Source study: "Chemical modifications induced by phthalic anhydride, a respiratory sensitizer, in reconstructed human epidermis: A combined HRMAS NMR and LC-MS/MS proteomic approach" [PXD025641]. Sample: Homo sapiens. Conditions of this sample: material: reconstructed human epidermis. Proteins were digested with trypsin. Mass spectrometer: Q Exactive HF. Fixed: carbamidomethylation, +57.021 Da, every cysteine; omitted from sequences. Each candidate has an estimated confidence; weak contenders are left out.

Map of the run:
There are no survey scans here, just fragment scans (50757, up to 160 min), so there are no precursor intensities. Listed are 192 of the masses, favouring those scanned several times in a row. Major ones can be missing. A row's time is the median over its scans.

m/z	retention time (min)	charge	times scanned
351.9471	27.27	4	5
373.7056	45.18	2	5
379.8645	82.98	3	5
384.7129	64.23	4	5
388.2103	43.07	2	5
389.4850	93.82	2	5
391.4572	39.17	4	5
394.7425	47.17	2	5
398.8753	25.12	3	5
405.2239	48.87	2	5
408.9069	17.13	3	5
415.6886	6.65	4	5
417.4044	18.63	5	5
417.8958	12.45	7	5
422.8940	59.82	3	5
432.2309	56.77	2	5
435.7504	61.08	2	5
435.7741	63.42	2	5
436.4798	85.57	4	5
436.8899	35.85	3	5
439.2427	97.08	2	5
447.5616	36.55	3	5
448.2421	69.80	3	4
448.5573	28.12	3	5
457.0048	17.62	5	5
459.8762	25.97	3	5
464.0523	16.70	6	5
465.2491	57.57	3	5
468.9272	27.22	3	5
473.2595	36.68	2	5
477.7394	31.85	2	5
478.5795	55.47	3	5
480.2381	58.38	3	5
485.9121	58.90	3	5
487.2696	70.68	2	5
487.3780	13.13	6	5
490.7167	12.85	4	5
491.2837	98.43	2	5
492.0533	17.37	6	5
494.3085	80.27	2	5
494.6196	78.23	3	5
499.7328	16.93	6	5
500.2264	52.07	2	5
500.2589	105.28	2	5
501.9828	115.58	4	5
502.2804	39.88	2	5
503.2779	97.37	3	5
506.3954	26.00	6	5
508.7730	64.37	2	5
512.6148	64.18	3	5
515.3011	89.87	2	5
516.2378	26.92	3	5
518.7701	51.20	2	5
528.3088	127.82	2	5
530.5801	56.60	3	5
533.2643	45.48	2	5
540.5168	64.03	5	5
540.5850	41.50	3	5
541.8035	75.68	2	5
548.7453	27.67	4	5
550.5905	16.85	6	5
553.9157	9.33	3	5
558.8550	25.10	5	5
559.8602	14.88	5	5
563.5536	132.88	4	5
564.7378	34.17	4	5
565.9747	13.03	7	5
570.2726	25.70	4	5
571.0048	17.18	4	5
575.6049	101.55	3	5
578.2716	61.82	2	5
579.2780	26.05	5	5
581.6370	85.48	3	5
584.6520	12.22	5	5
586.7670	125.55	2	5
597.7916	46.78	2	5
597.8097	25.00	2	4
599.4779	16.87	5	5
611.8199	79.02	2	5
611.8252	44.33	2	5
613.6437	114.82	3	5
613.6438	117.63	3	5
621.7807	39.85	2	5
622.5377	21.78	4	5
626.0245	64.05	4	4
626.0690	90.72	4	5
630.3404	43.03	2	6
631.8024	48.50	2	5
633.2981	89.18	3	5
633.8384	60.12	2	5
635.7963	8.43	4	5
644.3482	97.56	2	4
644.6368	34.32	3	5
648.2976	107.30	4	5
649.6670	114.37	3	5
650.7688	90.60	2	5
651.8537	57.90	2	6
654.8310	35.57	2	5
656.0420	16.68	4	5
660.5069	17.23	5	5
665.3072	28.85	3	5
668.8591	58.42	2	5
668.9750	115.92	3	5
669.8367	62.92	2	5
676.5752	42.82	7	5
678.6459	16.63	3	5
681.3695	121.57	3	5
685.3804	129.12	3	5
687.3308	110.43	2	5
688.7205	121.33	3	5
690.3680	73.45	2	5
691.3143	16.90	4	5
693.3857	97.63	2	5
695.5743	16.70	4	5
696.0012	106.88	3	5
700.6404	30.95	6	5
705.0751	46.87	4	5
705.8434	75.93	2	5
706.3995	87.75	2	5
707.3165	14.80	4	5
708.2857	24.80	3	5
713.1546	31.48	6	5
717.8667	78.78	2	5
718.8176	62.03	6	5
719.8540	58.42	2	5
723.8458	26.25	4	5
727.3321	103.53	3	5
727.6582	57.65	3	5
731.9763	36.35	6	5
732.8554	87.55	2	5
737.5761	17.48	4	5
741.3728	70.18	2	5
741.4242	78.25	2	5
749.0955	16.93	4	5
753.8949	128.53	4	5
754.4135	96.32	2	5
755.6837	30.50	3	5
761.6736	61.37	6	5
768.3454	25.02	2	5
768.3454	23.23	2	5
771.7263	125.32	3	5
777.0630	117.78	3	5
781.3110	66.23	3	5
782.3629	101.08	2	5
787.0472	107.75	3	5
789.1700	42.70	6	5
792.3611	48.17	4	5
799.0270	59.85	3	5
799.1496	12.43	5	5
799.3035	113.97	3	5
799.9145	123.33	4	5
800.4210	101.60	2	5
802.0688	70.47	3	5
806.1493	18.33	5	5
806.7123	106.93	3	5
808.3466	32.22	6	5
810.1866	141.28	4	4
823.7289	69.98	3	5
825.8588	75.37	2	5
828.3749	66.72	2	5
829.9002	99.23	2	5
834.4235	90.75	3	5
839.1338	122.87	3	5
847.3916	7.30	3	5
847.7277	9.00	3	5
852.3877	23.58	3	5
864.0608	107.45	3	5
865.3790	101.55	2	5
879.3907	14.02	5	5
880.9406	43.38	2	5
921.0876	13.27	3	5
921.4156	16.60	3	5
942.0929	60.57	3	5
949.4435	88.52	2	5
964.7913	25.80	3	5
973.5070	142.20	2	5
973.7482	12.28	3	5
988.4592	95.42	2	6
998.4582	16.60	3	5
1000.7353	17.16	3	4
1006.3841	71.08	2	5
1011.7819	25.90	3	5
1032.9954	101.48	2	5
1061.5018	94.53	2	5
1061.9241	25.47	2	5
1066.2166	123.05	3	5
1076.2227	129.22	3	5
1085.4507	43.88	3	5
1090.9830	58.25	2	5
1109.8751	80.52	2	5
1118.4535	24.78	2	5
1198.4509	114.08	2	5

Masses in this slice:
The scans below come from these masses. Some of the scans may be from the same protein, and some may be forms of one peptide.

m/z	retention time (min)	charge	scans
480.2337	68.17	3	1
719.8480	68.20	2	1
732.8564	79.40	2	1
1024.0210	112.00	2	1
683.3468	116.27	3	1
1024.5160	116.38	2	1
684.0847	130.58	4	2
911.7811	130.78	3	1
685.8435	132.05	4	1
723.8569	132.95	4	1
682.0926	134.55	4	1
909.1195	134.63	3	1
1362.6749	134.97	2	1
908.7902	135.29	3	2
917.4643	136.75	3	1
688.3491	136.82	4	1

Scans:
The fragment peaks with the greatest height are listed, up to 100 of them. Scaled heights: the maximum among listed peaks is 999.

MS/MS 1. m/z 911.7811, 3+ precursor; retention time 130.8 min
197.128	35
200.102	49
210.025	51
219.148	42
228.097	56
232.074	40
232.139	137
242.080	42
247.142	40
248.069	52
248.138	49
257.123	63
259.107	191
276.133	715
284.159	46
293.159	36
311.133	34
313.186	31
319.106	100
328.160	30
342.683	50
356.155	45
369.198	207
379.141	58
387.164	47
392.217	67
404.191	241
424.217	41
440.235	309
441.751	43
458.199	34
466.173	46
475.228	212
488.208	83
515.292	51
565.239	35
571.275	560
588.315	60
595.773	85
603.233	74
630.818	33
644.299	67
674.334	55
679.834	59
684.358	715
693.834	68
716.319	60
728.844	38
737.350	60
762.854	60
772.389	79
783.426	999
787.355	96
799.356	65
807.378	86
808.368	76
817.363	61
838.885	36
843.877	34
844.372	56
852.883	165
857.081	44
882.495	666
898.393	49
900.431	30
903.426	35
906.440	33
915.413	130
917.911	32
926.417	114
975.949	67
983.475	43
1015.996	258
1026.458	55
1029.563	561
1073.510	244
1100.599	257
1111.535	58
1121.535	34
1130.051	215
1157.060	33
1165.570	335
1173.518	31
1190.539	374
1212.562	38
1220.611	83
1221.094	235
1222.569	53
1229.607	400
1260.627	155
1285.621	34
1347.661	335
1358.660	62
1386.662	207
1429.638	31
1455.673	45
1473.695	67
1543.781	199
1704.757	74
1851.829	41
Proposed peptides: {"FQQAIDSREDPVSCAFVVLMAHGR": "99%"}
Fragment annotation:
* 232.139 = y2
* 369.198 = y3
* 440.235 = y4
* 571.275 = y5
* 684.358 = y6
* 342.683 = y6^2
* 783.426 = y7
* 392.217 = y7^2
* 882.495 = y8
* 441.751 = y8^2
* 1029.563 = y9
* 1100.599 = y10
* 1260.627 = y11
* 630.818 = y11^2
* 1347.661 = y12
* 674.334 = y12^2
* 1543.781 = y14
* 772.389 = y14^2
* 1015.996 = y18^2
* 1073.510 = y19^2
* 1130.051 = y20^2
* 1165.570 = y21^2
* 1229.607 = y22^2
* 276.133 = b2
* 404.191 = b3
* 475.228 = b4
* 588.315 = b5
* 1190.539 = b10
* 595.773 = b10^2
* 644.299 = b11^2
* 1386.662 = b12
* 693.834 = b12^2
* 1473.695 = b13
* 737.350 = b13^2
* 817.363 = b14^2
* 1704.757 = b15
* 852.883 = b15^2
* 1851.829 = b16
* 926.417 = b16^2
* 975.949 = b17^2
* 1121.535 = y20-NH3^2
* 1157.060 = y21-NH3^2
* 1221.094 = y22-NH3^2
* 259.107 = b2-NH3
* 387.164 = b3-NH3
* 458.199 = b4-NH3
* 1173.518 = b10-NH3
* 1455.673 = b13-H2O
* 843.877 = b15-H2O^2
* 844.372 = b15-NH3^2
* 917.911 = b16-NH3^2
* 248.138 = a2
* 1358.660 = a12
* 197.128 = internal PV
* 200.102 = internal QA
* 219.148 = internal FV-CO
* 232.074 = internal CA
* 247.142 = internal FV
* 248.069 = internal SC
* 257.123 = internal QQ
* 284.159 = internal PVS
* 313.186 = internal QAI
* 319.106 = internal SCA
* 328.160 = internal QQA
* 379.141 = internal CAF
* 466.173 = internal SCAF
* 488.208 = internal DSRE

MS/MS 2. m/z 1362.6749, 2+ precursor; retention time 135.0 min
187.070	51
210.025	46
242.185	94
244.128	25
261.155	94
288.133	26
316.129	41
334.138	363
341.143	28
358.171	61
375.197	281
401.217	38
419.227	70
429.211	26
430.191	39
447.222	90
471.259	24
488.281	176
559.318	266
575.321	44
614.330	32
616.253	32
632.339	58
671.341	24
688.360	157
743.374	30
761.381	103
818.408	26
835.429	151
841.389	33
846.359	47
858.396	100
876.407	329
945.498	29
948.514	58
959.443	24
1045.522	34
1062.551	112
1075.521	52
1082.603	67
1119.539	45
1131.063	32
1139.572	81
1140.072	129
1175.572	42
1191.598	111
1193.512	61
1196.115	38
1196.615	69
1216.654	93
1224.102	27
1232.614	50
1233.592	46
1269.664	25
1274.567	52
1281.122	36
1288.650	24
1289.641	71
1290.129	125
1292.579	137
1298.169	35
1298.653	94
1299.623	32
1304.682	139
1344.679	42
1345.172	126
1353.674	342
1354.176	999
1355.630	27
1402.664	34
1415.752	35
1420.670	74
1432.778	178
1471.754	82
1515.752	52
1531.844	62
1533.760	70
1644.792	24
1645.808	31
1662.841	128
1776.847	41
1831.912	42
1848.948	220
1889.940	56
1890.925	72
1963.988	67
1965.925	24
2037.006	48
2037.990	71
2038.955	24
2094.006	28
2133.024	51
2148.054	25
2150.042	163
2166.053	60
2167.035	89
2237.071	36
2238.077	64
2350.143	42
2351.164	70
Proposed peptides: {"EGFLKGEDGEMVKLENLFEALNNK": "90%"}
Fragment annotation:
* 261.155 = y2
* 375.197 = y3
* 488.281 = y4
* 559.318 = y5
* 688.360 = y6
* 835.429 = y7
* 948.514 = y8
* 1062.551 = y9
* 1191.598 = y10
* 1304.682 = y11
* 1432.778 = y12
* 1531.844 = y13
* 1848.948 = y16
* 1963.988 = y17
* 2150.042 = y19
* 1075.521 = y19^2
* 1139.572 = y20^2
* 1196.115 = y21^2
* 1298.169 = y23^2
* 187.070 = b2
* 334.138 = b3
* 447.222 = b4
* 575.321 = b5
* 632.339 = b6
* 761.381 = b7
* 876.407 = b8
* 1193.512 = b11
* 1292.579 = b12
* 1420.670 = b13
* 1533.760 = b14
* 1776.847 = b16
* 1889.940 = b17
* 2037.006 = b18
* 2166.053 = b19
* 2237.071 = b20
* 2350.143 = b21
* 1175.572 = b21^2
* 1232.614 = b22^2
* 1289.641 = b23^2
* 244.128 = y2-NH3
* 358.171 = y3-NH3
* 471.259 = y4-NH3
* 671.341 = y6-NH3
* 818.408 = y7-NH3
* 1045.522 = y9-NH3
* 1415.752 = y12-NH3
* 1831.912 = y16-NH3
* 2133.024 = y19-NH3
* 1131.063 = y20-NH3^2
* 316.129 = b3-H2O
* 429.211 = b4-H2O
* 614.330 = b6-H2O
* 743.374 = b7-H2O
* 858.396 = b8-H2O
* 1274.567 = b12-H2O
* 1402.664 = b13-H2O
* 1515.752 = b14-H2O
* 1644.792 = b15-H2O
* 1224.102 = b22-NH3^2
* 1281.122 = b23-NH3^2
* 419.227 = a4
* 1353.674 = precursor-H2O^2
* 1354.176 = precursor-NH3^2
* 242.185 = internal LK
* 430.191 = internal KGED
* 1140.072 = y20^2 iso1
* 1196.615 = y21^2 iso1
* 1645.808 = b15-H2O iso1
* 2238.077 = b20 iso1
* 2351.164 = b21 iso1

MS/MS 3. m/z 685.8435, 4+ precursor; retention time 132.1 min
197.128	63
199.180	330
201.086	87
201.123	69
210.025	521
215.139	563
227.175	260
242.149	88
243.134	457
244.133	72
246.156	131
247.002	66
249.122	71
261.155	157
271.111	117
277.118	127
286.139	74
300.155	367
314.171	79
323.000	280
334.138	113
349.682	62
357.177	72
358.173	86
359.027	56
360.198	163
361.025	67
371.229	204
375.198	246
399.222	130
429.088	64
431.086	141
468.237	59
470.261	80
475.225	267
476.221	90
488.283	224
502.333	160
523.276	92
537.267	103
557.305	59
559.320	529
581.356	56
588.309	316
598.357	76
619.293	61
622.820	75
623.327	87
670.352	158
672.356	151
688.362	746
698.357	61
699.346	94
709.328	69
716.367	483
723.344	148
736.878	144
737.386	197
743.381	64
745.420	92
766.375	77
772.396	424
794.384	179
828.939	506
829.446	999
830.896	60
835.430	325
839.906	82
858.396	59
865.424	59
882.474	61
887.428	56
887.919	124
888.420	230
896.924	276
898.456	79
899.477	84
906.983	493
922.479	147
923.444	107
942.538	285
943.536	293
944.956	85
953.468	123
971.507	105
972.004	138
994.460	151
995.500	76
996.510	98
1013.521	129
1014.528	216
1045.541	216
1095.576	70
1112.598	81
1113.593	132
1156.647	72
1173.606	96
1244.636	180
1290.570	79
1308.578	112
Against scan 2, this peptide measures about 16.01 Da heavier. Recurring here: scan 2's b3, y2, y3, y4, y5, y6 and y7. Shifted by that mass: scan 2's b12 to 1308.578.
Proposed peptides: {"EGFLKGEDGEM(ox)VKLENLFEALNNK": "90%"}
Fragment annotation:
* 261.155 = y2
* 375.198 = y3
* 488.283 = y4
* 559.320 = y5
* 688.362 = y6
* 835.430 = y7
* 334.138 = b3
* 1308.578 = b12
* 839.906 = b15^2
* 896.924 = b16^2
* 953.468 = b17^2
* 865.424 = b23^3
* 358.173 = y3-NH3
* 670.352 = y6-H2O
* 557.305 = b5-H2O
* 858.396 = b8-H2O
* 1290.570 = b12-H2O
* 766.375 = b14-H2O^2
* 830.896 = b15-H2O^2
* 887.919 = b16-H2O^2
* 944.956 = b17-NH3^2
* 314.171 = internal EAL
* 357.177 = internal LEN
* 371.229 = internal KLE
* 470.261 = internal LENL
* 888.420 = b16-H2O^2 iso1
Probably mixed in: LEGVLAEVAQHYQDTLIR (3+), giving b2 243.134, b3 300.155, b4 399.222, y4 502.333, y6 745.420, y8 1045.541, y9 1173.606, y10 1244.636

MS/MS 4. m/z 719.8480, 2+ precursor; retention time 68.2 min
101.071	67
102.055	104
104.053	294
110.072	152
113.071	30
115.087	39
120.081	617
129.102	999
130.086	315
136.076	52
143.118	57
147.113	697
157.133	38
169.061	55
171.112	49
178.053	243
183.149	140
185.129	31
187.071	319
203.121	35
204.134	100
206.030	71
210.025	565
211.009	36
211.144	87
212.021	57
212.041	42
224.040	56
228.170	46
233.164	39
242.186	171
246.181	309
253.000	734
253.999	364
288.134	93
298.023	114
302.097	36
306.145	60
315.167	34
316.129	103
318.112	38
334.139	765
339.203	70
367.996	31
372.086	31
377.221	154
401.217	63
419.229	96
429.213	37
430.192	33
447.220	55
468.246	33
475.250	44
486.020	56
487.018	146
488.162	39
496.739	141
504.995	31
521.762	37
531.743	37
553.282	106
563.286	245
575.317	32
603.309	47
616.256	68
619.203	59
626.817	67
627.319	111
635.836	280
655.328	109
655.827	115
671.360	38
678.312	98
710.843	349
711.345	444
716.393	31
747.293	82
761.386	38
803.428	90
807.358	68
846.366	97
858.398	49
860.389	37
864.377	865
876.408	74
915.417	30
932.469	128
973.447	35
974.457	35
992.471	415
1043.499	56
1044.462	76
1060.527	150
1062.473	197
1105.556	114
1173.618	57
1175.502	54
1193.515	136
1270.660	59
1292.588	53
Relative to scan 2, the neutral mass is about 1285.65 Da lighter. Recurring here: that scan's b2, b3, b4, b5, b7, b8, b11 and b12. Moved by the same mass, divided by the ion's charge: scan 2's y16 to 563.286 (y5 here), y19 to 864.377 (y8 here), y20^2 to 496.739 (y9^2 here), y21^2 to 553.282 (y10^2 here), y23^2 to 655.328 (y12^2 here).
Proposed peptides: {"EGFLKGEDGEMVK": "99%"}
Fragment annotation:
* 147.113 = y1
* 246.181 = y2
* 377.221 = y3
* 563.286 = y5
* 678.312 = y6
* 807.358 = y7
* 864.377 = y8
* 992.471 = y9
* 496.739 = y9^2
* 1105.556 = y10
* 553.282 = y10^2
* 626.817 = y11^2
* 655.328 = y12^2
* 187.071 = b2
* 334.139 = b3
* 447.220 = b4
* 575.317 = b5
* 761.386 = b7
* 876.408 = b8
* 1062.473 = b10
* 531.743 = b10^2
* 1193.515 = b11
* 1292.588 = b12
* 129.102 = y1-H2O
* 130.086 = y1-NH3
* 228.170 = y2-H2O
* 846.366 = y8-H2O
* 974.457 = y9-H2O
* 169.061 = b2-H2O
* 316.129 = b3-H2O
* 429.213 = b4-H2O
* 858.398 = b8-H2O
* 430.192 = b8-NH3^2
* 915.417 = b9-H2O
* 1044.462 = b10-H2O
* 1175.502 = b11-H2O
* 102.055 = a1
* 306.145 = a3
* 419.229 = a4
* 710.843 = precursor-H2O^2
* 242.186 = internal LK
* 302.097 = internal GED
* 315.167 = internal KGE
* 318.112 = internal GEM
* 104.053 = Imm-M
* 120.081 = Imm-F
* 655.827 = y12^2 iso1
* 711.345 = precursor-H2O^2 iso1

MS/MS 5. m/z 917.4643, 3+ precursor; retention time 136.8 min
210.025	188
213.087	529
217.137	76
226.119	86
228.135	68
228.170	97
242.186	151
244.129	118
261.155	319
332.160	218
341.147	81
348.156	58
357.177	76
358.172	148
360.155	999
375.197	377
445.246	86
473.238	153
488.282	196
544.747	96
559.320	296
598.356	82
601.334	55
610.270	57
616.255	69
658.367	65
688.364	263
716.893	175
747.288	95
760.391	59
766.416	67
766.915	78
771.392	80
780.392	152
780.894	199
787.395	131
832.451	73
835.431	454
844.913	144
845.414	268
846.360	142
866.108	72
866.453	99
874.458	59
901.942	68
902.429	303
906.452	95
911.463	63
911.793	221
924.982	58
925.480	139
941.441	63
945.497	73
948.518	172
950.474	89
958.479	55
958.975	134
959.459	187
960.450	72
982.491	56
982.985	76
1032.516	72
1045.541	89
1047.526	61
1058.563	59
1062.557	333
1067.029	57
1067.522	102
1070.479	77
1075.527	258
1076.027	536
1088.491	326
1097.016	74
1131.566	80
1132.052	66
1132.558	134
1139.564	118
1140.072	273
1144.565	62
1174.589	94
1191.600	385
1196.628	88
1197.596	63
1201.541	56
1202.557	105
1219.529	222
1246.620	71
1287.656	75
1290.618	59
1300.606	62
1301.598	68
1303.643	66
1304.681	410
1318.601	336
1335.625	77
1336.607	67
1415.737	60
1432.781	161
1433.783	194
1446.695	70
Compared with scan 2, the neutral mass is about 26.04 Da heavier. Recurring here: scan 2's y7, y8, y9, y10, y11, y12, y19^2 and y20^2. Moved by the same mass: scan 2's b8 to 902.429, b11 to 1219.529, b12 to 1318.601, b13 to 1446.695.
Proposed peptides: {"(+26)-EGFLKGEDGEMVKLENLFEALNNK": "85%"}
Fragment annotation:
* 261.155 = y2
* 375.197 = y3
* 488.282 = y4
* 559.320 = y5
* 688.364 = y6
* 835.431 = y7
* 948.518 = y8
* 1062.557 = y9
* 1191.600 = y10
* 1304.681 = y11
* 1432.781 = y12
* 716.893 = y12^2
* 924.982 = y16^2
* 982.491 = y17^2
* 1075.527 = y19^2
* 1139.564 = y20^2
* 213.087 = b2
* 360.155 = b3
* 473.238 = b4
* 601.334 = b5
* 787.395 = b7
* 902.429 = b8
* 959.459 = b9
* 1088.491 = b10
* 544.747 = b10^2
* 1219.529 = b11
* 610.270 = b11^2
* 1318.601 = b12
* 1446.695 = b13
* 780.392 = b14^2
* 844.913 = b15^2
* 901.942 = b16^2
* 958.479 = b17^2
* 1132.052 = b20^2
* 244.129 = y2-NH3
* 358.172 = y3-NH3
* 1045.541 = y9-NH3
* 1287.656 = y11-NH3
* 1415.737 = y12-NH3
* 941.441 = b9-H2O
* 1070.479 = b10-H2O
* 771.392 = b14-H2O^2
* 332.160 = a3
* 445.246 = a4
* 911.463 = precursor-H2O^3
* 911.793 = precursor-NH3^3
* 228.135 = internal NL
* 228.170 = internal VK
* 242.186 = internal LK
* 348.156 = internal FEA
* 357.177 = internal LEN
* 780.894 = b14^2 iso1
* 845.414 = b15^2 iso1
* 982.985 = y17^2 iso1
* 1076.027 = y19^2 iso1
* 1132.558 = b20^2 iso1
* 1140.072 = y20^2 iso1
* 1433.783 = y12 iso1

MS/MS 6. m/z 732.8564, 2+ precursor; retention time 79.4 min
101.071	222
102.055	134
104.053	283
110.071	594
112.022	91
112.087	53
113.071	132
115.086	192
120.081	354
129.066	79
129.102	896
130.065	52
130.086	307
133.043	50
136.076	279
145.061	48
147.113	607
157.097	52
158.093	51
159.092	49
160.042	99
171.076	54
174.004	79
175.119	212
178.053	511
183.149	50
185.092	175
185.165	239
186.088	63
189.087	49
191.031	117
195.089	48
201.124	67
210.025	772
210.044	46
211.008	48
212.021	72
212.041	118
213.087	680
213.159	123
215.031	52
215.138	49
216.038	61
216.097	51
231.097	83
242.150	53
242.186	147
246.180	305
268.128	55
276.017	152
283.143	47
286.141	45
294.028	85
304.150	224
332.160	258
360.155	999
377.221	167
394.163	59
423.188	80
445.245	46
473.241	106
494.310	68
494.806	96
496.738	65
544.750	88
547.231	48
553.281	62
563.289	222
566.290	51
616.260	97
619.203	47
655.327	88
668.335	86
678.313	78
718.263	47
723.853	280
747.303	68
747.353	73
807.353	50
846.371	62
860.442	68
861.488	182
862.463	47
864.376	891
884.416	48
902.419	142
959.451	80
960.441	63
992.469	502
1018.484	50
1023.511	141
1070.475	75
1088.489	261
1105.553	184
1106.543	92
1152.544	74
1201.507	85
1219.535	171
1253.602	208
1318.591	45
Compared with scan 4, this peptide measures about 26.02 Da heavier. Recurring here: that scan's y6, y7, y8, y9, y9^2, y10, y10^2 and y12^2. Moved by the same mass: scan 4's b2 to 213.087, b3 to 360.155, b4 to 473.241, b8 to 902.419, b10 to 1088.489.
Proposed peptides: {"(+26)-EGFLKGEDGEMVK": "85%"}
Fragment annotation:
* 147.113 = y1
* 246.180 = y2
* 377.221 = y3
* 563.289 = y5
* 678.313 = y6
* 807.353 = y7
* 864.376 = y8
* 992.469 = y9
* 496.738 = y9^2
* 1105.553 = y10
* 553.281 = y10^2
* 655.327 = y12^2
* 213.087 = b2
* 360.155 = b3
* 473.241 = b4
* 902.419 = b8
* 959.451 = b9
* 1088.489 = b10
* 544.750 = b10^2
* 1219.535 = b11
* 1318.591 = b12
* 129.102 = y1-H2O
* 130.086 = y1-NH3
* 846.371 = y8-H2O
* 884.416 = b8-H2O
* 1070.475 = b10-H2O
* 1201.507 = b11-H2O
* 185.092 = a2
* 332.160 = a3
* 445.245 = a4
* 723.853 = precursor-H2O^2
* 242.186 = internal LK
* 102.055 = Imm-E
* 104.053 = Imm-M
* 120.081 = Imm-F

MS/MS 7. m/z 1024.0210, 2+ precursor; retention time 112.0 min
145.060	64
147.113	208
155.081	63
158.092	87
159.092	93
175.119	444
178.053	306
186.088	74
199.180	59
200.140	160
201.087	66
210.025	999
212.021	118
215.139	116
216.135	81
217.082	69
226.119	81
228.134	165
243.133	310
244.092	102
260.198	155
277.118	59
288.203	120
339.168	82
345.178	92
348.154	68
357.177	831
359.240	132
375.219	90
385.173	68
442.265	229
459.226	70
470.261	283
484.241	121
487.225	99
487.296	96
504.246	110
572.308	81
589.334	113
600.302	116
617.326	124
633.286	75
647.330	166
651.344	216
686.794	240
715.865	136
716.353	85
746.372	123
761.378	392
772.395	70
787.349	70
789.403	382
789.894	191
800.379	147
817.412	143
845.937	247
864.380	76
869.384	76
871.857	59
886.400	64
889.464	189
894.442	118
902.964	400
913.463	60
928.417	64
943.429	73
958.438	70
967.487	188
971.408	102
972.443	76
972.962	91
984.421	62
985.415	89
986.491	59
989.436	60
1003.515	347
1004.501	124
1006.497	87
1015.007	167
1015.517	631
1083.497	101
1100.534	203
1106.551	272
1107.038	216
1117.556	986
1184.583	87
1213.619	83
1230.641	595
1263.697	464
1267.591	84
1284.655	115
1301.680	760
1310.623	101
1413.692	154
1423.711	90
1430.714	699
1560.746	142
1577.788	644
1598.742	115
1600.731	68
Proposed peptides: {"LENLFEALNNKNCQALR": "99%"}
Fragment annotation:
* 175.119 = y1
* 288.203 = y2
* 359.240 = y3
* 487.296 = y4
* 647.330 = y5
* 761.378 = y6
* 889.464 = y7
* 1003.515 = y8
* 1117.556 = y9
* 1230.641 = y10
* 1301.680 = y11
* 651.344 = y11^2
* 1430.714 = y12
* 715.865 = y12^2
* 1577.788 = y13
* 789.403 = y13^2
* 845.937 = y14^2
* 902.964 = y15^2
* 967.487 = y16^2
* 243.133 = b2
* 357.177 = b3
* 470.261 = b4
* 617.326 = b5
* 746.372 = b6
* 817.412 = b7
* 1560.746 = b13
* 158.092 = y1-NH3
* 986.491 = y8-NH3
* 1100.534 = y9-NH3
* 1213.619 = y10-NH3
* 1284.655 = y11-NH3
* 1413.692 = y12-NH3
* 894.442 = y15-NH3^2
* 339.168 = b3-H2O
* 600.302 = b5-NH3
* 800.379 = b7-NH3
* 913.463 = b8-NH3
* 215.139 = a2
* 442.265 = a4
* 589.334 = a5
* 1015.007 = precursor-H2O^2
* 1015.517 = precursor-NH3^2
* 200.140 = internal NL-CO
* 201.087 = internal EA
* 228.134 = internal NL
* 244.092 = internal EN
* 277.118 = internal FE
* 348.154 = internal FEA
* 504.246 = internal ENLF

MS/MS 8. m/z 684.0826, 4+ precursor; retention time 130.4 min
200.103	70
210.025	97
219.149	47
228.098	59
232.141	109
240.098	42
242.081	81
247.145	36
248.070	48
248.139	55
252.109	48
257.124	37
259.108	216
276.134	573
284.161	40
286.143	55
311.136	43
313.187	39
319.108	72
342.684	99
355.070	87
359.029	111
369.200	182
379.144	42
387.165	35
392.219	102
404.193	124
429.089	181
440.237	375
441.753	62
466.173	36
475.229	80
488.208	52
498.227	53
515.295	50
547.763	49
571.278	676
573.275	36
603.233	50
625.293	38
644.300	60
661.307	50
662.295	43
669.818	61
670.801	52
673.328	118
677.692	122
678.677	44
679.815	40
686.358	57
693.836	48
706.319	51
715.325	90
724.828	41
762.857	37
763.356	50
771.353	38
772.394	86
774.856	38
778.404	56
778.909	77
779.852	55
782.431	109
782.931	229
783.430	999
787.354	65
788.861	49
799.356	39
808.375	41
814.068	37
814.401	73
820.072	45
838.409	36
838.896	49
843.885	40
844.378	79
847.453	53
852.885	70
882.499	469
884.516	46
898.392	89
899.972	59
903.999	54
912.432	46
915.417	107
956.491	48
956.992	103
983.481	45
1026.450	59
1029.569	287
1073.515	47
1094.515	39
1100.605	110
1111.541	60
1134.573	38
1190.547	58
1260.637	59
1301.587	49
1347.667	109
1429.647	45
The same neutral mass as scan 1, in a different charge state and at about the same time. The peaks in common include that scan's y8, y8^2, y9, y10, y11, y12, y14^2 and y19^2.
Proposed peptides: {"FQQAIDSREDPVSCAFVVLMAHGR": "90%"}
Fragment annotation:
* 232.141 = y2
* 369.200 = y3
* 440.237 = y4
* 571.278 = y5
* 286.143 = y5^2
* 342.684 = y6^2
* 783.430 = y7
* 392.219 = y7^2
* 882.499 = y8
* 441.753 = y8^2
* 1029.569 = y9
* 1100.605 = y10
* 1260.637 = y11
* 1347.667 = y12
* 772.394 = y14^2
* 1073.515 = y19^2
* 820.072 = y22^3
* 276.134 = b2
* 404.193 = b3
* 475.229 = b4
* 1190.547 = b10
* 644.300 = b11^2
* 693.836 = b12^2
* 852.885 = b15^2
* 259.108 = b2-NH3
* 387.165 = b3-NH3
* 843.885 = b15-H2O^2
* 844.378 = b15-NH3^2
* 248.139 = a2
* 200.103 = internal QA
* 219.149 = internal FV-CO
* 247.145 = internal FV
* 248.070 = internal SC
* 257.124 = internal QQ
* 284.161 = internal PVS
* 313.187 = internal QAI
* 319.108 = internal SCA
* 379.144 = internal CAF
* 466.173 = internal SCAF
* 488.208 = internal DSRE
* 662.295 = internal PVSCAF

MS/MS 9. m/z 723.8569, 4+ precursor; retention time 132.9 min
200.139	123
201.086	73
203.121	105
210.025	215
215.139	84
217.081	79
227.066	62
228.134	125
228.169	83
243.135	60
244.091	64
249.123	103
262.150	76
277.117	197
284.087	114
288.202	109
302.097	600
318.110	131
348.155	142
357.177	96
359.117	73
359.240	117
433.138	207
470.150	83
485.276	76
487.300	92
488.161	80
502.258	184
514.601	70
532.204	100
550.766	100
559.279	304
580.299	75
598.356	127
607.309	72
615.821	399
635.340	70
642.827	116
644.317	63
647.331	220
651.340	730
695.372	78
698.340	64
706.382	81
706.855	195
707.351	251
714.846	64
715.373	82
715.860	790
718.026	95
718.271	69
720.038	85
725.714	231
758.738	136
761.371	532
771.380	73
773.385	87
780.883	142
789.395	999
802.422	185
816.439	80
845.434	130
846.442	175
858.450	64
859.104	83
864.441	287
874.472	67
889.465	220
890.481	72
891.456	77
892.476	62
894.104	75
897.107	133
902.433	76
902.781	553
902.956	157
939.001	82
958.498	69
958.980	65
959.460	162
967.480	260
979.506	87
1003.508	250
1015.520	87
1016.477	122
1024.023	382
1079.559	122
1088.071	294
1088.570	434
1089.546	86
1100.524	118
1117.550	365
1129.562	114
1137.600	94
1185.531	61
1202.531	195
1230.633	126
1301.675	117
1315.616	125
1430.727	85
Against scan 7, this peptide measures about 845.37 Da heavier. The peaks in common include scan 7's y10, y11, y11^2, y12, y12^2, y13^2, y15^2 and y16^2. Moved by the same mass: scan 7's b3 to 1202.531 (b11 here), b4 to 1315.616 (b12 here).
Proposed peptides: {"GEDGEMVKLENLFEALNNKNCQALR": "99%"}
Fragment annotation:
* 288.202 = y2
* 359.240 = y3
* 487.300 = y4
* 647.331 = y5
* 761.371 = y6
* 889.465 = y7
* 1003.508 = y8
* 502.258 = y8^2
* 1117.550 = y9
* 559.279 = y9^2
* 1230.633 = y10
* 615.821 = y10^2
* 1301.675 = y11
* 651.340 = y11^2
* 1430.727 = y12
* 715.860 = y12^2
* 789.395 = y13^2
* 902.956 = y15^2
* 967.480 = y16^2
* 1024.023 = y17^2
* 1088.071 = y18^2
* 725.714 = y18^3
* 1137.600 = y19^2
* 758.738 = y19^3
* 802.422 = y20^3
* 845.434 = y21^3
* 864.441 = y22^3
* 902.781 = y23^3
* 302.097 = b3
* 359.117 = b4
* 488.161 = b5
* 718.271 = b7
* 1202.531 = b11
* 1315.616 = b12
* 1100.524 = y9-NH3
* 550.766 = y9-NH3^2
* 607.309 = y10-NH3^2
* 642.827 = y11-NH3^2
* 706.855 = y12-H2O^2
* 707.351 = y12-NH3^2
* 780.883 = y13-NH3^2
* 1079.559 = y18-NH3^2
* 284.087 = b3-H2O
* 470.150 = b5-H2O
* 200.139 = internal NL-CO
* 201.086 = internal EA
* 215.139 = internal LE-CO
* 228.134 = internal NL
* 228.169 = internal VK
* 243.135 = internal LE
* 244.091 = internal EN
* 249.123 = internal FE-CO
* 277.117 = internal FE
* 318.110 = internal GEM
* 348.155 = internal FEA
* 357.177 = internal LEN
* 433.138 = internal DGEM
* 1088.570 = y18^2 iso1

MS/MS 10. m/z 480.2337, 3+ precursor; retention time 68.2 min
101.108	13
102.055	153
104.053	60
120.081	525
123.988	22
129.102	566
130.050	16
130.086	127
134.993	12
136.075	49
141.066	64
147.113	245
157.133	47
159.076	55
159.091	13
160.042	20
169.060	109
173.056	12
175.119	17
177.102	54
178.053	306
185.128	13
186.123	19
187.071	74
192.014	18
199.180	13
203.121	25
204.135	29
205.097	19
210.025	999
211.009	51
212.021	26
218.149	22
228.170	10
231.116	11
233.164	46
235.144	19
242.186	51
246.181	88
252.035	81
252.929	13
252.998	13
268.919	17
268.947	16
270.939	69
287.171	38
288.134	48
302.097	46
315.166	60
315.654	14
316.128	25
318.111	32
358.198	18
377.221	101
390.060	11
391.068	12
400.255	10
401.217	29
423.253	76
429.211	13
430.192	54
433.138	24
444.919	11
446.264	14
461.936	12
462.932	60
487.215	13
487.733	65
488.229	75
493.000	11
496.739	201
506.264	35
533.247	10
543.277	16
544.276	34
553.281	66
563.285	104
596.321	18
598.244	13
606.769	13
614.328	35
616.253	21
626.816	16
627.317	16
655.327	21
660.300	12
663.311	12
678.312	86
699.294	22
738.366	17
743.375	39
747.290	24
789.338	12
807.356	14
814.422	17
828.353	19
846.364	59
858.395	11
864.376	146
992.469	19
Same neutral mass as scan 4, in a different charge state and at about the same time. Shared peaks include scan 4's y6, y7, y8, y9, y9^2, y10^2, y11^2 and y12^2.
Proposed peptides: {"EGFLKGEDGEMVK": "99%"}
Fragment annotation:
* 147.113 = y1
* 246.181 = y2
* 377.221 = y3
* 506.264 = y4
* 563.285 = y5
* 678.312 = y6
* 807.356 = y7
* 864.376 = y8
* 992.469 = y9
* 496.739 = y9^2
* 553.281 = y10^2
* 626.816 = y11^2
* 655.327 = y12^2
* 187.071 = b2
* 129.102 = y1-H2O
* 130.086 = y1-NH3
* 228.170 = y2-H2O
* 660.300 = y6-H2O
* 789.338 = y7-H2O
* 846.364 = y8-H2O
* 487.733 = y9-H2O^2
* 488.229 = y9-NH3^2
* 544.276 = y10-H2O^2
* 169.060 = b2-H2O
* 316.128 = b3-H2O
* 429.211 = b4-H2O
* 614.328 = b6-H2O
* 743.375 = b7-H2O
* 858.395 = b8-H2O
* 430.192 = b8-NH3^2
* 102.055 = a1
* 159.076 = a2
* 173.056 = internal DG
* 177.102 = internal GF-CO
* 186.123 = internal KG
* 203.121 = internal MV-CO
* 205.097 = internal GF
* 231.116 = internal MV
* 242.186 = internal LK
* 302.097 = internal GED
* 315.166 = internal KGE
* 318.111 = internal GEM
* 433.138 = internal DGEM
* 101.108 = Imm-K
* 104.053 = Imm-M
* 120.081 = Imm-F
* 627.317 = y11^2 iso1

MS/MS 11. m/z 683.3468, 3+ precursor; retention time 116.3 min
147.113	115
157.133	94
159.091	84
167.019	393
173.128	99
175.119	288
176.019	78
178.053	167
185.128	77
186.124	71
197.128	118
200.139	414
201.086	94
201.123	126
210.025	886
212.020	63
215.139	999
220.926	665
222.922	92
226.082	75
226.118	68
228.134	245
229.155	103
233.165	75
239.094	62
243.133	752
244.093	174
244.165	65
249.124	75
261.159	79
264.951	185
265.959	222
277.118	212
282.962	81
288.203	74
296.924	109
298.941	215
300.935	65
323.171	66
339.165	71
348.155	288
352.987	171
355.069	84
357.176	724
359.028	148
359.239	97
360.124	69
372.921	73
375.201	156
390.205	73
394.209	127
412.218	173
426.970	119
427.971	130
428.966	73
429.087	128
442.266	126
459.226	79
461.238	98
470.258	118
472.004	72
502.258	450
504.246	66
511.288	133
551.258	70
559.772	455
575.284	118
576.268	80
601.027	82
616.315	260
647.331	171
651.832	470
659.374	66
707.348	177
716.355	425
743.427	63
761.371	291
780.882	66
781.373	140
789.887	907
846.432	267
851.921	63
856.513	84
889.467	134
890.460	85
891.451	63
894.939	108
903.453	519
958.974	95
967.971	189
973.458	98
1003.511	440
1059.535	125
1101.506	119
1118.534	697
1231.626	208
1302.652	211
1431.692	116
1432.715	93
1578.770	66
Compared with scan 7, this peptide measures about 0.99 Da heavier. The peaks in common include that scan's b4, y1, y2, y3, y5, y6, y7 and y8. Shifted by that mass, divided by the ion's charge: that scan's y9 to 1118.534, y10 to 1231.626, y11 to 1302.652, y11^2 to 651.832, y12 to 1431.692.
Proposed peptides: {"LENLFEALN(deam)NKNCQALR": "99%"}
Fragment annotation:
* 175.119 = y1
* 288.203 = y2
* 359.239 = y3
* 647.331 = y5
* 761.371 = y6
* 889.467 = y7
* 1003.511 = y8
* 502.258 = y8^2
* 1118.534 = y9
* 559.772 = y9^2
* 1231.626 = y10
* 616.315 = y10^2
* 1302.652 = y11
* 651.832 = y11^2
* 1431.692 = y12
* 716.355 = y12^2
* 1578.770 = y13
* 789.887 = y13^2
* 846.432 = y14^2
* 903.453 = y15^2
* 967.971 = y16^2
* 243.133 = b2
* 357.176 = b3
* 470.258 = b4
* 781.373 = b13^2
* 1101.506 = y9-NH3
* 551.258 = y9-NH3^2
* 707.348 = y12-H2O^2
* 780.882 = y13-H2O^2
* 894.939 = y15-NH3^2
* 958.974 = y16-H2O^2
* 339.165 = b3-H2O
* 215.139 = a2
* 442.266 = a4
* 157.133 = internal AL-CO
* 185.128 = internal AL
* 200.139 = internal NL-CO
* 201.086 = internal EA
* 226.082 = internal EN-H2O
* 228.134 = internal NL
* 233.165 = internal LF-CO
* 244.093 = internal EN
* 249.124 = internal FE-CO
* 261.159 = internal LF
* 277.118 = internal FE
* 348.155 = internal FEA
* 375.201 = internal NLF
* 461.238 = internal LFEA
* 504.246 = internal ENLF

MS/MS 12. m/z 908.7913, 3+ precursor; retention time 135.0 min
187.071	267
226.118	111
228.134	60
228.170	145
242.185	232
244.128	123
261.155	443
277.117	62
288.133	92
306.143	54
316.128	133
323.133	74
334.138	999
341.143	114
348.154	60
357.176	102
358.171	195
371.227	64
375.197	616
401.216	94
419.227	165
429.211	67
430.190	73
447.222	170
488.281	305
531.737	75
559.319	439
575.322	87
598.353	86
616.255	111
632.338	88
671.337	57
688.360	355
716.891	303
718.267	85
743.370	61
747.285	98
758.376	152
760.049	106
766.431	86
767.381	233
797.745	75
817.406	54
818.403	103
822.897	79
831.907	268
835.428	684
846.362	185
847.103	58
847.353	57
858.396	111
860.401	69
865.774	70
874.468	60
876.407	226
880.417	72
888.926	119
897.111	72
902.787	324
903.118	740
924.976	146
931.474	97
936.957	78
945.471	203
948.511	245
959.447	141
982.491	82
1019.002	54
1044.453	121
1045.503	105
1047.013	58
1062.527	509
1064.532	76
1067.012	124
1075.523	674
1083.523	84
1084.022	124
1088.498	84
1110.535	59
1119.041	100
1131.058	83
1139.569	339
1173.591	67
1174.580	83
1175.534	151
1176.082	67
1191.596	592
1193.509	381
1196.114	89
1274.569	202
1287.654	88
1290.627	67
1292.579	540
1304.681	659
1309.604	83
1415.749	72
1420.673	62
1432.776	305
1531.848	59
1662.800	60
Same neutral mass as scan 2, at another charge and at about the same time. Shared peaks include that scan's y8, y10, y11, y12, y13, y19^2, y20^2 and y21^2.
Proposed peptides: {"EGFLKGEDGEMVKLENLFEALNNK": "99%"}
Fragment annotation:
* 261.155 = y2
* 375.197 = y3
* 488.281 = y4
* 559.319 = y5
* 688.360 = y6
* 835.428 = y7
* 948.511 = y8
* 1191.596 = y10
* 1304.681 = y11
* 1432.776 = y12
* 716.891 = y12^2
* 1531.848 = y13
* 766.431 = y13^2
* 924.976 = y16^2
* 982.491 = y17^2
* 1047.013 = y18^2
* 1075.523 = y19^2
* 1139.569 = y20^2
* 1196.114 = y21^2
* 797.745 = y21^3
* 865.774 = y23^3
* 187.071 = b2
* 334.138 = b3
* 447.222 = b4
* 575.322 = b5
* 632.338 = b6
* 876.407 = b8
* 531.737 = b10^2
* 1193.509 = b11
* 1292.579 = b12
* 1420.673 = b13
* 767.381 = b14^2
* 1662.800 = b15
* 831.907 = b15^2
* 888.926 = b16^2
* 945.471 = b17^2
* 1019.002 = b18^2
* 1083.523 = b19^2
* 1119.041 = b20^2
* 244.128 = y2-NH3
* 358.171 = y3-NH3
* 671.337 = y6-NH3
* 818.403 = y7-NH3
* 1173.591 = y10-H2O
* 1174.580 = y10-NH3
* 1287.654 = y11-NH3
* 1415.749 = y12-NH3
* 1067.012 = y19-NH3^2
* 1131.058 = y20-NH3^2
* 316.128 = b3-H2O
* 429.211 = b4-H2O
* 743.370 = b7-H2O
* 858.396 = b8-H2O
* 430.190 = b8-NH3^2
* 1044.453 = b10-H2O
* 1274.569 = b12-H2O
* 758.376 = b14-H2O^2
* 822.897 = b15-H2O^2
* 880.417 = b16-NH3^2
* 936.957 = b17-NH3^2
* 1110.535 = b20-NH3^2
* 306.143 = a3
* 419.227 = a4
* 902.787 = precursor-H2O^3
* 903.118 = precursor-NH3^3
* 228.134 = internal NL
* 228.170 = internal VK
* 242.185 = internal LK
* 277.117 = internal FE
* 348.154 = internal FEA
* 357.176 = internal LEN
* 371.227 = internal KLE
* 1084.022 = b19^2 iso1

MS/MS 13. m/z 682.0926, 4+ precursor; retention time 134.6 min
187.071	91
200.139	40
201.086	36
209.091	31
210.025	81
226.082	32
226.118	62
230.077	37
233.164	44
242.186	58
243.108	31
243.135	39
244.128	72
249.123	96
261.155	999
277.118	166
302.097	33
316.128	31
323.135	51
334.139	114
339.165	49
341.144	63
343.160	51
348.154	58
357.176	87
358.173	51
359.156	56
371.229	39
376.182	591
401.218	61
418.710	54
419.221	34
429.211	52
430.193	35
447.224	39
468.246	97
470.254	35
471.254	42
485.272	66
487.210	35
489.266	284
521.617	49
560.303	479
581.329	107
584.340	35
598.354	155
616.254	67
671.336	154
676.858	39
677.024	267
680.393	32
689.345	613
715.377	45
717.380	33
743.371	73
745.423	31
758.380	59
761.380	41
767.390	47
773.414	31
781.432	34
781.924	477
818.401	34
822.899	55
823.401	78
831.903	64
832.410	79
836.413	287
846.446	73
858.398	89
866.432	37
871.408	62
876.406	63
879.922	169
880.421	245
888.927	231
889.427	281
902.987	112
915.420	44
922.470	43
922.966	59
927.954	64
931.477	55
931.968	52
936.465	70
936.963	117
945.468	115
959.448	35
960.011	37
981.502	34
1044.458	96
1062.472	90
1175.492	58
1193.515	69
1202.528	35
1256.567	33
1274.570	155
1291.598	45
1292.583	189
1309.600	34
Relative to scan 12, the neutral mass is about 0.99 Da heavier. The peaks in common include that scan's b8, b11, b12, b14^2, b15^2, b16^2, b17^2 and y2. Shifted by that mass: that scan's y3 to 376.182, y4 to 489.266, y5 to 560.303, y6 to 689.345, y7 to 836.413.
Proposed peptides: {"EGFLKGEDGEMVKLENLFEALN(deam)NK": "95%"}
Fragment annotation:
* 261.155 = y2
* 376.182 = y3
* 489.266 = y4
* 560.303 = y5
* 689.345 = y6
* 836.413 = y7
* 418.710 = y7^2
* 717.380 = y12^2
* 187.071 = b2
* 334.139 = b3
* 447.224 = b4
* 761.380 = b7
* 876.406 = b8
* 1062.472 = b10
* 1193.515 = b11
* 1292.583 = b12
* 767.390 = b14^2
* 831.903 = b15^2
* 888.927 = b16^2
* 945.468 = b17^2
* 244.128 = y2-NH3
* 358.173 = y3-H2O
* 359.156 = y3-NH3
* 471.254 = y4-H2O
* 671.336 = y6-H2O
* 818.401 = y7-H2O
* 316.128 = b3-H2O
* 429.211 = b4-H2O
* 743.371 = b7-H2O
* 858.398 = b8-H2O
* 430.193 = b8-NH3^2
* 915.420 = b9-H2O
* 1044.458 = b10-H2O
* 1175.492 = b11-H2O
* 1274.570 = b12-H2O
* 758.380 = b14-H2O^2
* 822.899 = b15-H2O^2
* 879.922 = b16-H2O^2
* 880.421 = b16-NH3^2
* 936.465 = b17-H2O^2
* 936.963 = b17-NH3^2
* 201.086 = internal EA
* 230.077 = internal N(deam)N
* 242.186 = internal LK
* 243.135 = internal LE
* 249.123 = internal FE-CO
* 277.118 = internal FE
* 302.097 = internal GED
* 339.165 = internal LEN-H2O
* 343.160 = internal LN(deam)N
* 348.154 = internal FEA
* 357.176 = internal LEN
* 371.229 = internal KLE
* 485.272 = internal KLEN
* 823.401 = b15-H2O^2 iso1
* 832.410 = b15^2 iso1
* 889.427 = b16^2 iso1

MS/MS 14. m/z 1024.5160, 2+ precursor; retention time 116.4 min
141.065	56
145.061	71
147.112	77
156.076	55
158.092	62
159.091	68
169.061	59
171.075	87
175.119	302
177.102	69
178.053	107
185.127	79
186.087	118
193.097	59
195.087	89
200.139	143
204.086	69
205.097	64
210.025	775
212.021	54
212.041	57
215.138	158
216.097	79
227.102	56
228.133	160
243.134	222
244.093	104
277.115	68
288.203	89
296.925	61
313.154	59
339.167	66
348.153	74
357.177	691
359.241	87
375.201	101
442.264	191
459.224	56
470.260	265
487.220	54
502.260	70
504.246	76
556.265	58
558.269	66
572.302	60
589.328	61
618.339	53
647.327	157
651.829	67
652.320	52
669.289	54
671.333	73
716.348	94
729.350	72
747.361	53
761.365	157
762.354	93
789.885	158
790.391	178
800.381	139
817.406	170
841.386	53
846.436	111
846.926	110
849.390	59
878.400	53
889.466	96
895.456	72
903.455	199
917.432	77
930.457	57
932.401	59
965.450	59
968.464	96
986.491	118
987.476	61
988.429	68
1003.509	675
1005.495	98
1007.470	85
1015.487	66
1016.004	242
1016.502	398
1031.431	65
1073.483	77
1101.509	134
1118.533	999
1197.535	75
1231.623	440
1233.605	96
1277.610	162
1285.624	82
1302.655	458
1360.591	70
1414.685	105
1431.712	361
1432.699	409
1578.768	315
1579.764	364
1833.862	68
Same neutral mass as scan 11, in a different charge state and at about the same time. Recurring here: scan 11's y11, y11^2, y12, y12^2, y13, y13^2, y14^2 and y15^2.
Proposed peptides: {"LENLFEALN(deam)NKNCQALR": "99%"}
Fragment annotation:
* 175.119 = y1
* 288.203 = y2
* 359.241 = y3
* 647.327 = y5
* 761.365 = y6
* 889.466 = y7
* 1003.509 = y8
* 502.260 = y8^2
* 1118.533 = y9
* 1231.623 = y10
* 1302.655 = y11
* 651.829 = y11^2
* 1431.712 = y12
* 716.348 = y12^2
* 1578.768 = y13
* 789.885 = y13^2
* 846.436 = y14^2
* 903.455 = y15^2
* 243.134 = b2
* 357.177 = b3
* 470.260 = b4
* 817.406 = b7
* 158.092 = y1-NH3
* 986.491 = y8-NH3
* 1101.509 = y9-NH3
* 1285.624 = y11-NH3
* 1414.685 = y12-NH3
* 339.167 = b3-H2O
* 729.350 = b6-NH3
* 800.381 = b7-NH3
* 215.138 = a2
* 442.264 = a4
* 1016.004 = precursor-NH3^2
* 185.127 = internal AL
* 200.139 = internal NL-CO
* 216.097 = internal EN-CO
* 228.133 = internal NL
* 244.093 = internal EN
* 348.153 = internal FEA
* 375.201 = internal NLF
* 504.246 = internal ENLF
* 790.391 = y13^2 iso1
* 1016.502 = precursor-NH3^2 iso1
* 1579.764 = y13 iso1

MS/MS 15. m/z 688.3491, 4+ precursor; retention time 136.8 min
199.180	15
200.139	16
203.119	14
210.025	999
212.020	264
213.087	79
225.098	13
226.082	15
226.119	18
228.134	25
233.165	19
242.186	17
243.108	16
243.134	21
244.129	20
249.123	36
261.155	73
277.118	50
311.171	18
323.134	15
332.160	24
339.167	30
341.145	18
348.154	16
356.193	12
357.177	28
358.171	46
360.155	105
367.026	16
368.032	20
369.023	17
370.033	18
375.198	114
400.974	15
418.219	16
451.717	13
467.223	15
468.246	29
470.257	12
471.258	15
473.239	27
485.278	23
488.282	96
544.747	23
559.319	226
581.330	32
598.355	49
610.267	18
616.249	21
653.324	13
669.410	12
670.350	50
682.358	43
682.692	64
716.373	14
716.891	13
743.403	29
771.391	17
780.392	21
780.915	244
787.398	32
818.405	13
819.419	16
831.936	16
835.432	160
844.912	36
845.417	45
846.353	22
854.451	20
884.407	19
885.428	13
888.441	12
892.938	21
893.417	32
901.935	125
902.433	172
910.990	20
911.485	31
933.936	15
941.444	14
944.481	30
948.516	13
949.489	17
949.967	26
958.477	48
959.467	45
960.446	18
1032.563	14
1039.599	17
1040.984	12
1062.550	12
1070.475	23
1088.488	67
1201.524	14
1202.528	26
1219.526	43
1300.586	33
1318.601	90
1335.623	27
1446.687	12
The same neutral mass as scan 5, in a different charge state and at about the same time. Recurring here: that scan's y2, y3, y4, y5, y7, y8, y9 and y12^2.
Proposed peptides: {"(+26)-EGFLKGEDGEMVKLENLFEALNNK": "85%"}
Fragment annotation:
* 261.155 = y2
* 375.198 = y3
* 488.282 = y4
* 559.319 = y5
* 835.432 = y7
* 418.219 = y7^2
* 948.516 = y8
* 1062.550 = y9
* 716.891 = y12^2
* 213.087 = b2
* 360.155 = b3
* 473.239 = b4
* 787.398 = b7
* 451.717 = b8^2
* 1088.488 = b10
* 544.747 = b10^2
* 1219.526 = b11
* 610.267 = b11^2
* 1318.601 = b12
* 1446.687 = b13
* 780.392 = b14^2
* 844.912 = b15^2
* 901.935 = b16^2
* 958.477 = b17^2
* 244.129 = y2-NH3
* 358.171 = y3-NH3
* 471.258 = y4-NH3
* 670.350 = y6-H2O
* 818.405 = y7-NH3
* 884.407 = b8-H2O
* 1070.475 = b10-H2O
* 1201.524 = b11-H2O
* 1300.586 = b12-H2O
* 771.391 = b14-H2O^2
* 893.417 = b16-NH3^2
* 949.967 = b17-NH3^2
* 332.160 = a3
* 200.139 = internal NL-CO
* 228.134 = internal NL
* 242.186 = internal LK
* 243.134 = internal LE
* 249.123 = internal FE-CO
* 277.118 = internal FE
* 339.167 = internal LEN-H2O
* 348.154 = internal FEA
* 357.177 = internal LEN
* 470.257 = internal LENL
* 845.417 = b15^2 iso1
* 902.433 = b16^2 iso1

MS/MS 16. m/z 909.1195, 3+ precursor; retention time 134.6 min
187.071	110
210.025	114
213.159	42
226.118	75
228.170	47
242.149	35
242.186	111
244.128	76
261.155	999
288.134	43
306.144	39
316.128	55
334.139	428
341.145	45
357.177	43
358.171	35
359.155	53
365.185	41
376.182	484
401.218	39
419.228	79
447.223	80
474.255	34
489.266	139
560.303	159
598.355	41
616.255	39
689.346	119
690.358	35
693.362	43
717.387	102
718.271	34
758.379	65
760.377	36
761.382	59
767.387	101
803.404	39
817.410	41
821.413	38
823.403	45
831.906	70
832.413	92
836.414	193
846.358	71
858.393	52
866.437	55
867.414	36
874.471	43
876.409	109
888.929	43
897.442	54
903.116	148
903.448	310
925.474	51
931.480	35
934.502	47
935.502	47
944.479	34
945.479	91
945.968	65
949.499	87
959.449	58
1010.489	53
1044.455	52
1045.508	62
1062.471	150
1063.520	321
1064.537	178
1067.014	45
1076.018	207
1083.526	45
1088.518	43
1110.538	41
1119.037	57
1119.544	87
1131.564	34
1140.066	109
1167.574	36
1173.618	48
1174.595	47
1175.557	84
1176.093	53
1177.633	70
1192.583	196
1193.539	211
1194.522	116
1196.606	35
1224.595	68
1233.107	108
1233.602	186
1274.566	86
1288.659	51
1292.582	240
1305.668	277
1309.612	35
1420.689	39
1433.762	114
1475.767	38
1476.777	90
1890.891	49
Same neutral mass as scan 13, at another charge and at about the same time. Shared peaks include scan 13's b16^2, y2, y3, y4, y5, y6, y7 and y12^2.
Proposed peptides: {"EGFLKGEDGEMVKLENLFEALN(deam)NK": "98%"}
Fragment annotation:
* 261.155 = y2
* 376.182 = y3
* 489.266 = y4
* 560.303 = y5
* 689.346 = y6
* 836.414 = y7
* 949.499 = y8
* 1192.583 = y10
* 1305.668 = y11
* 1433.762 = y12
* 717.387 = y12^2
* 925.474 = y16^2
* 1076.018 = y19^2
* 1140.066 = y20^2
* 1196.606 = y21^2
* 187.071 = b2
* 334.139 = b3
* 447.223 = b4
* 761.382 = b7
* 876.409 = b8
* 1062.471 = b10
* 1292.582 = b12
* 1420.689 = b13
* 767.387 = b14^2
* 831.906 = b15^2
* 888.929 = b16^2
* 1083.526 = b19^2
* 1119.037 = b20^2
* 1233.107 = b22^2
* 244.128 = y2-NH3
* 358.171 = y3-H2O
* 359.155 = y3-NH3
* 931.480 = y8-H2O
* 1175.557 = y10-NH3
* 1067.014 = y19-H2O^2
* 316.128 = b3-H2O
* 858.393 = b8-H2O
* 1044.455 = b10-H2O
* 1274.566 = b12-H2O
* 758.379 = b14-H2O^2
* 1010.489 = b18-NH3^2
* 1110.538 = b20-NH3^2
* 1224.595 = b22-NH3^2
* 306.144 = a3
* 419.228 = a4
* 903.116 = precursor-H2O^3
* 903.448 = precursor-NH3^3
* 228.170 = internal VK
* 242.186 = internal LK
* 357.177 = internal LEN
* 832.413 = b15^2 iso1
* 1119.544 = b20^2 iso1
* 1233.602 = b22^2 iso1

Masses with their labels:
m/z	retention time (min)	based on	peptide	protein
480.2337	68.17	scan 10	EGFLKGEDGEMVK	CASP14
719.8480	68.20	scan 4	EGFLKGEDGEMVK	CASP14
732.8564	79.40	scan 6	(+26)-EGFLKGEDGEMVK	CASP14
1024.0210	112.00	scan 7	LENLFEALNNKNCQALR	CASP14
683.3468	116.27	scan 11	LENLFEALN(deam)NKNCQALR	CASP14
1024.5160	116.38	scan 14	LENLFEALN(deam)NKNCQALR	CASP14
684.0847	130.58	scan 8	FQQAIDSREDPVSCAFVVLMAHGR	CASP14
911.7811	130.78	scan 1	FQQAIDSREDPVSCAFVVLMAHGR	CASP14
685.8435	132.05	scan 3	EGFLKGEDGEM(ox)VKLENLFEALNNK	CASP14
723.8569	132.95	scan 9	GEDGEMVKLENLFEALNNKNCQALR	CASP14
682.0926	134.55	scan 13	EGFLKGEDGEMVKLENLFEALN(deam)NK	CASP14
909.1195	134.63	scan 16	EGFLKGEDGEMVKLENLFEALN(deam)NK	CASP14
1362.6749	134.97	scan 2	EGFLKGEDGEMVKLENLFEALNNK	CASP14
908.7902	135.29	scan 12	EGFLKGEDGEMVKLENLFEALNNK	CASP14
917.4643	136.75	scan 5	(+26)-EGFLKGEDGEMVKLENLFEALNNK	CASP14
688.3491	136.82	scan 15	(+26)-EGFLKGEDGEMVKLENLFEALNNK	CASP14

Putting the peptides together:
- Scans 1, 2, 3, 4, 5, 6, 7, 8, 9, 10, 11, 12, 13, 14, 15 and 16: 5 peptides of Caspase-14 (CASP14, P31944). These scans cover residues 68-121 of its 242 residues.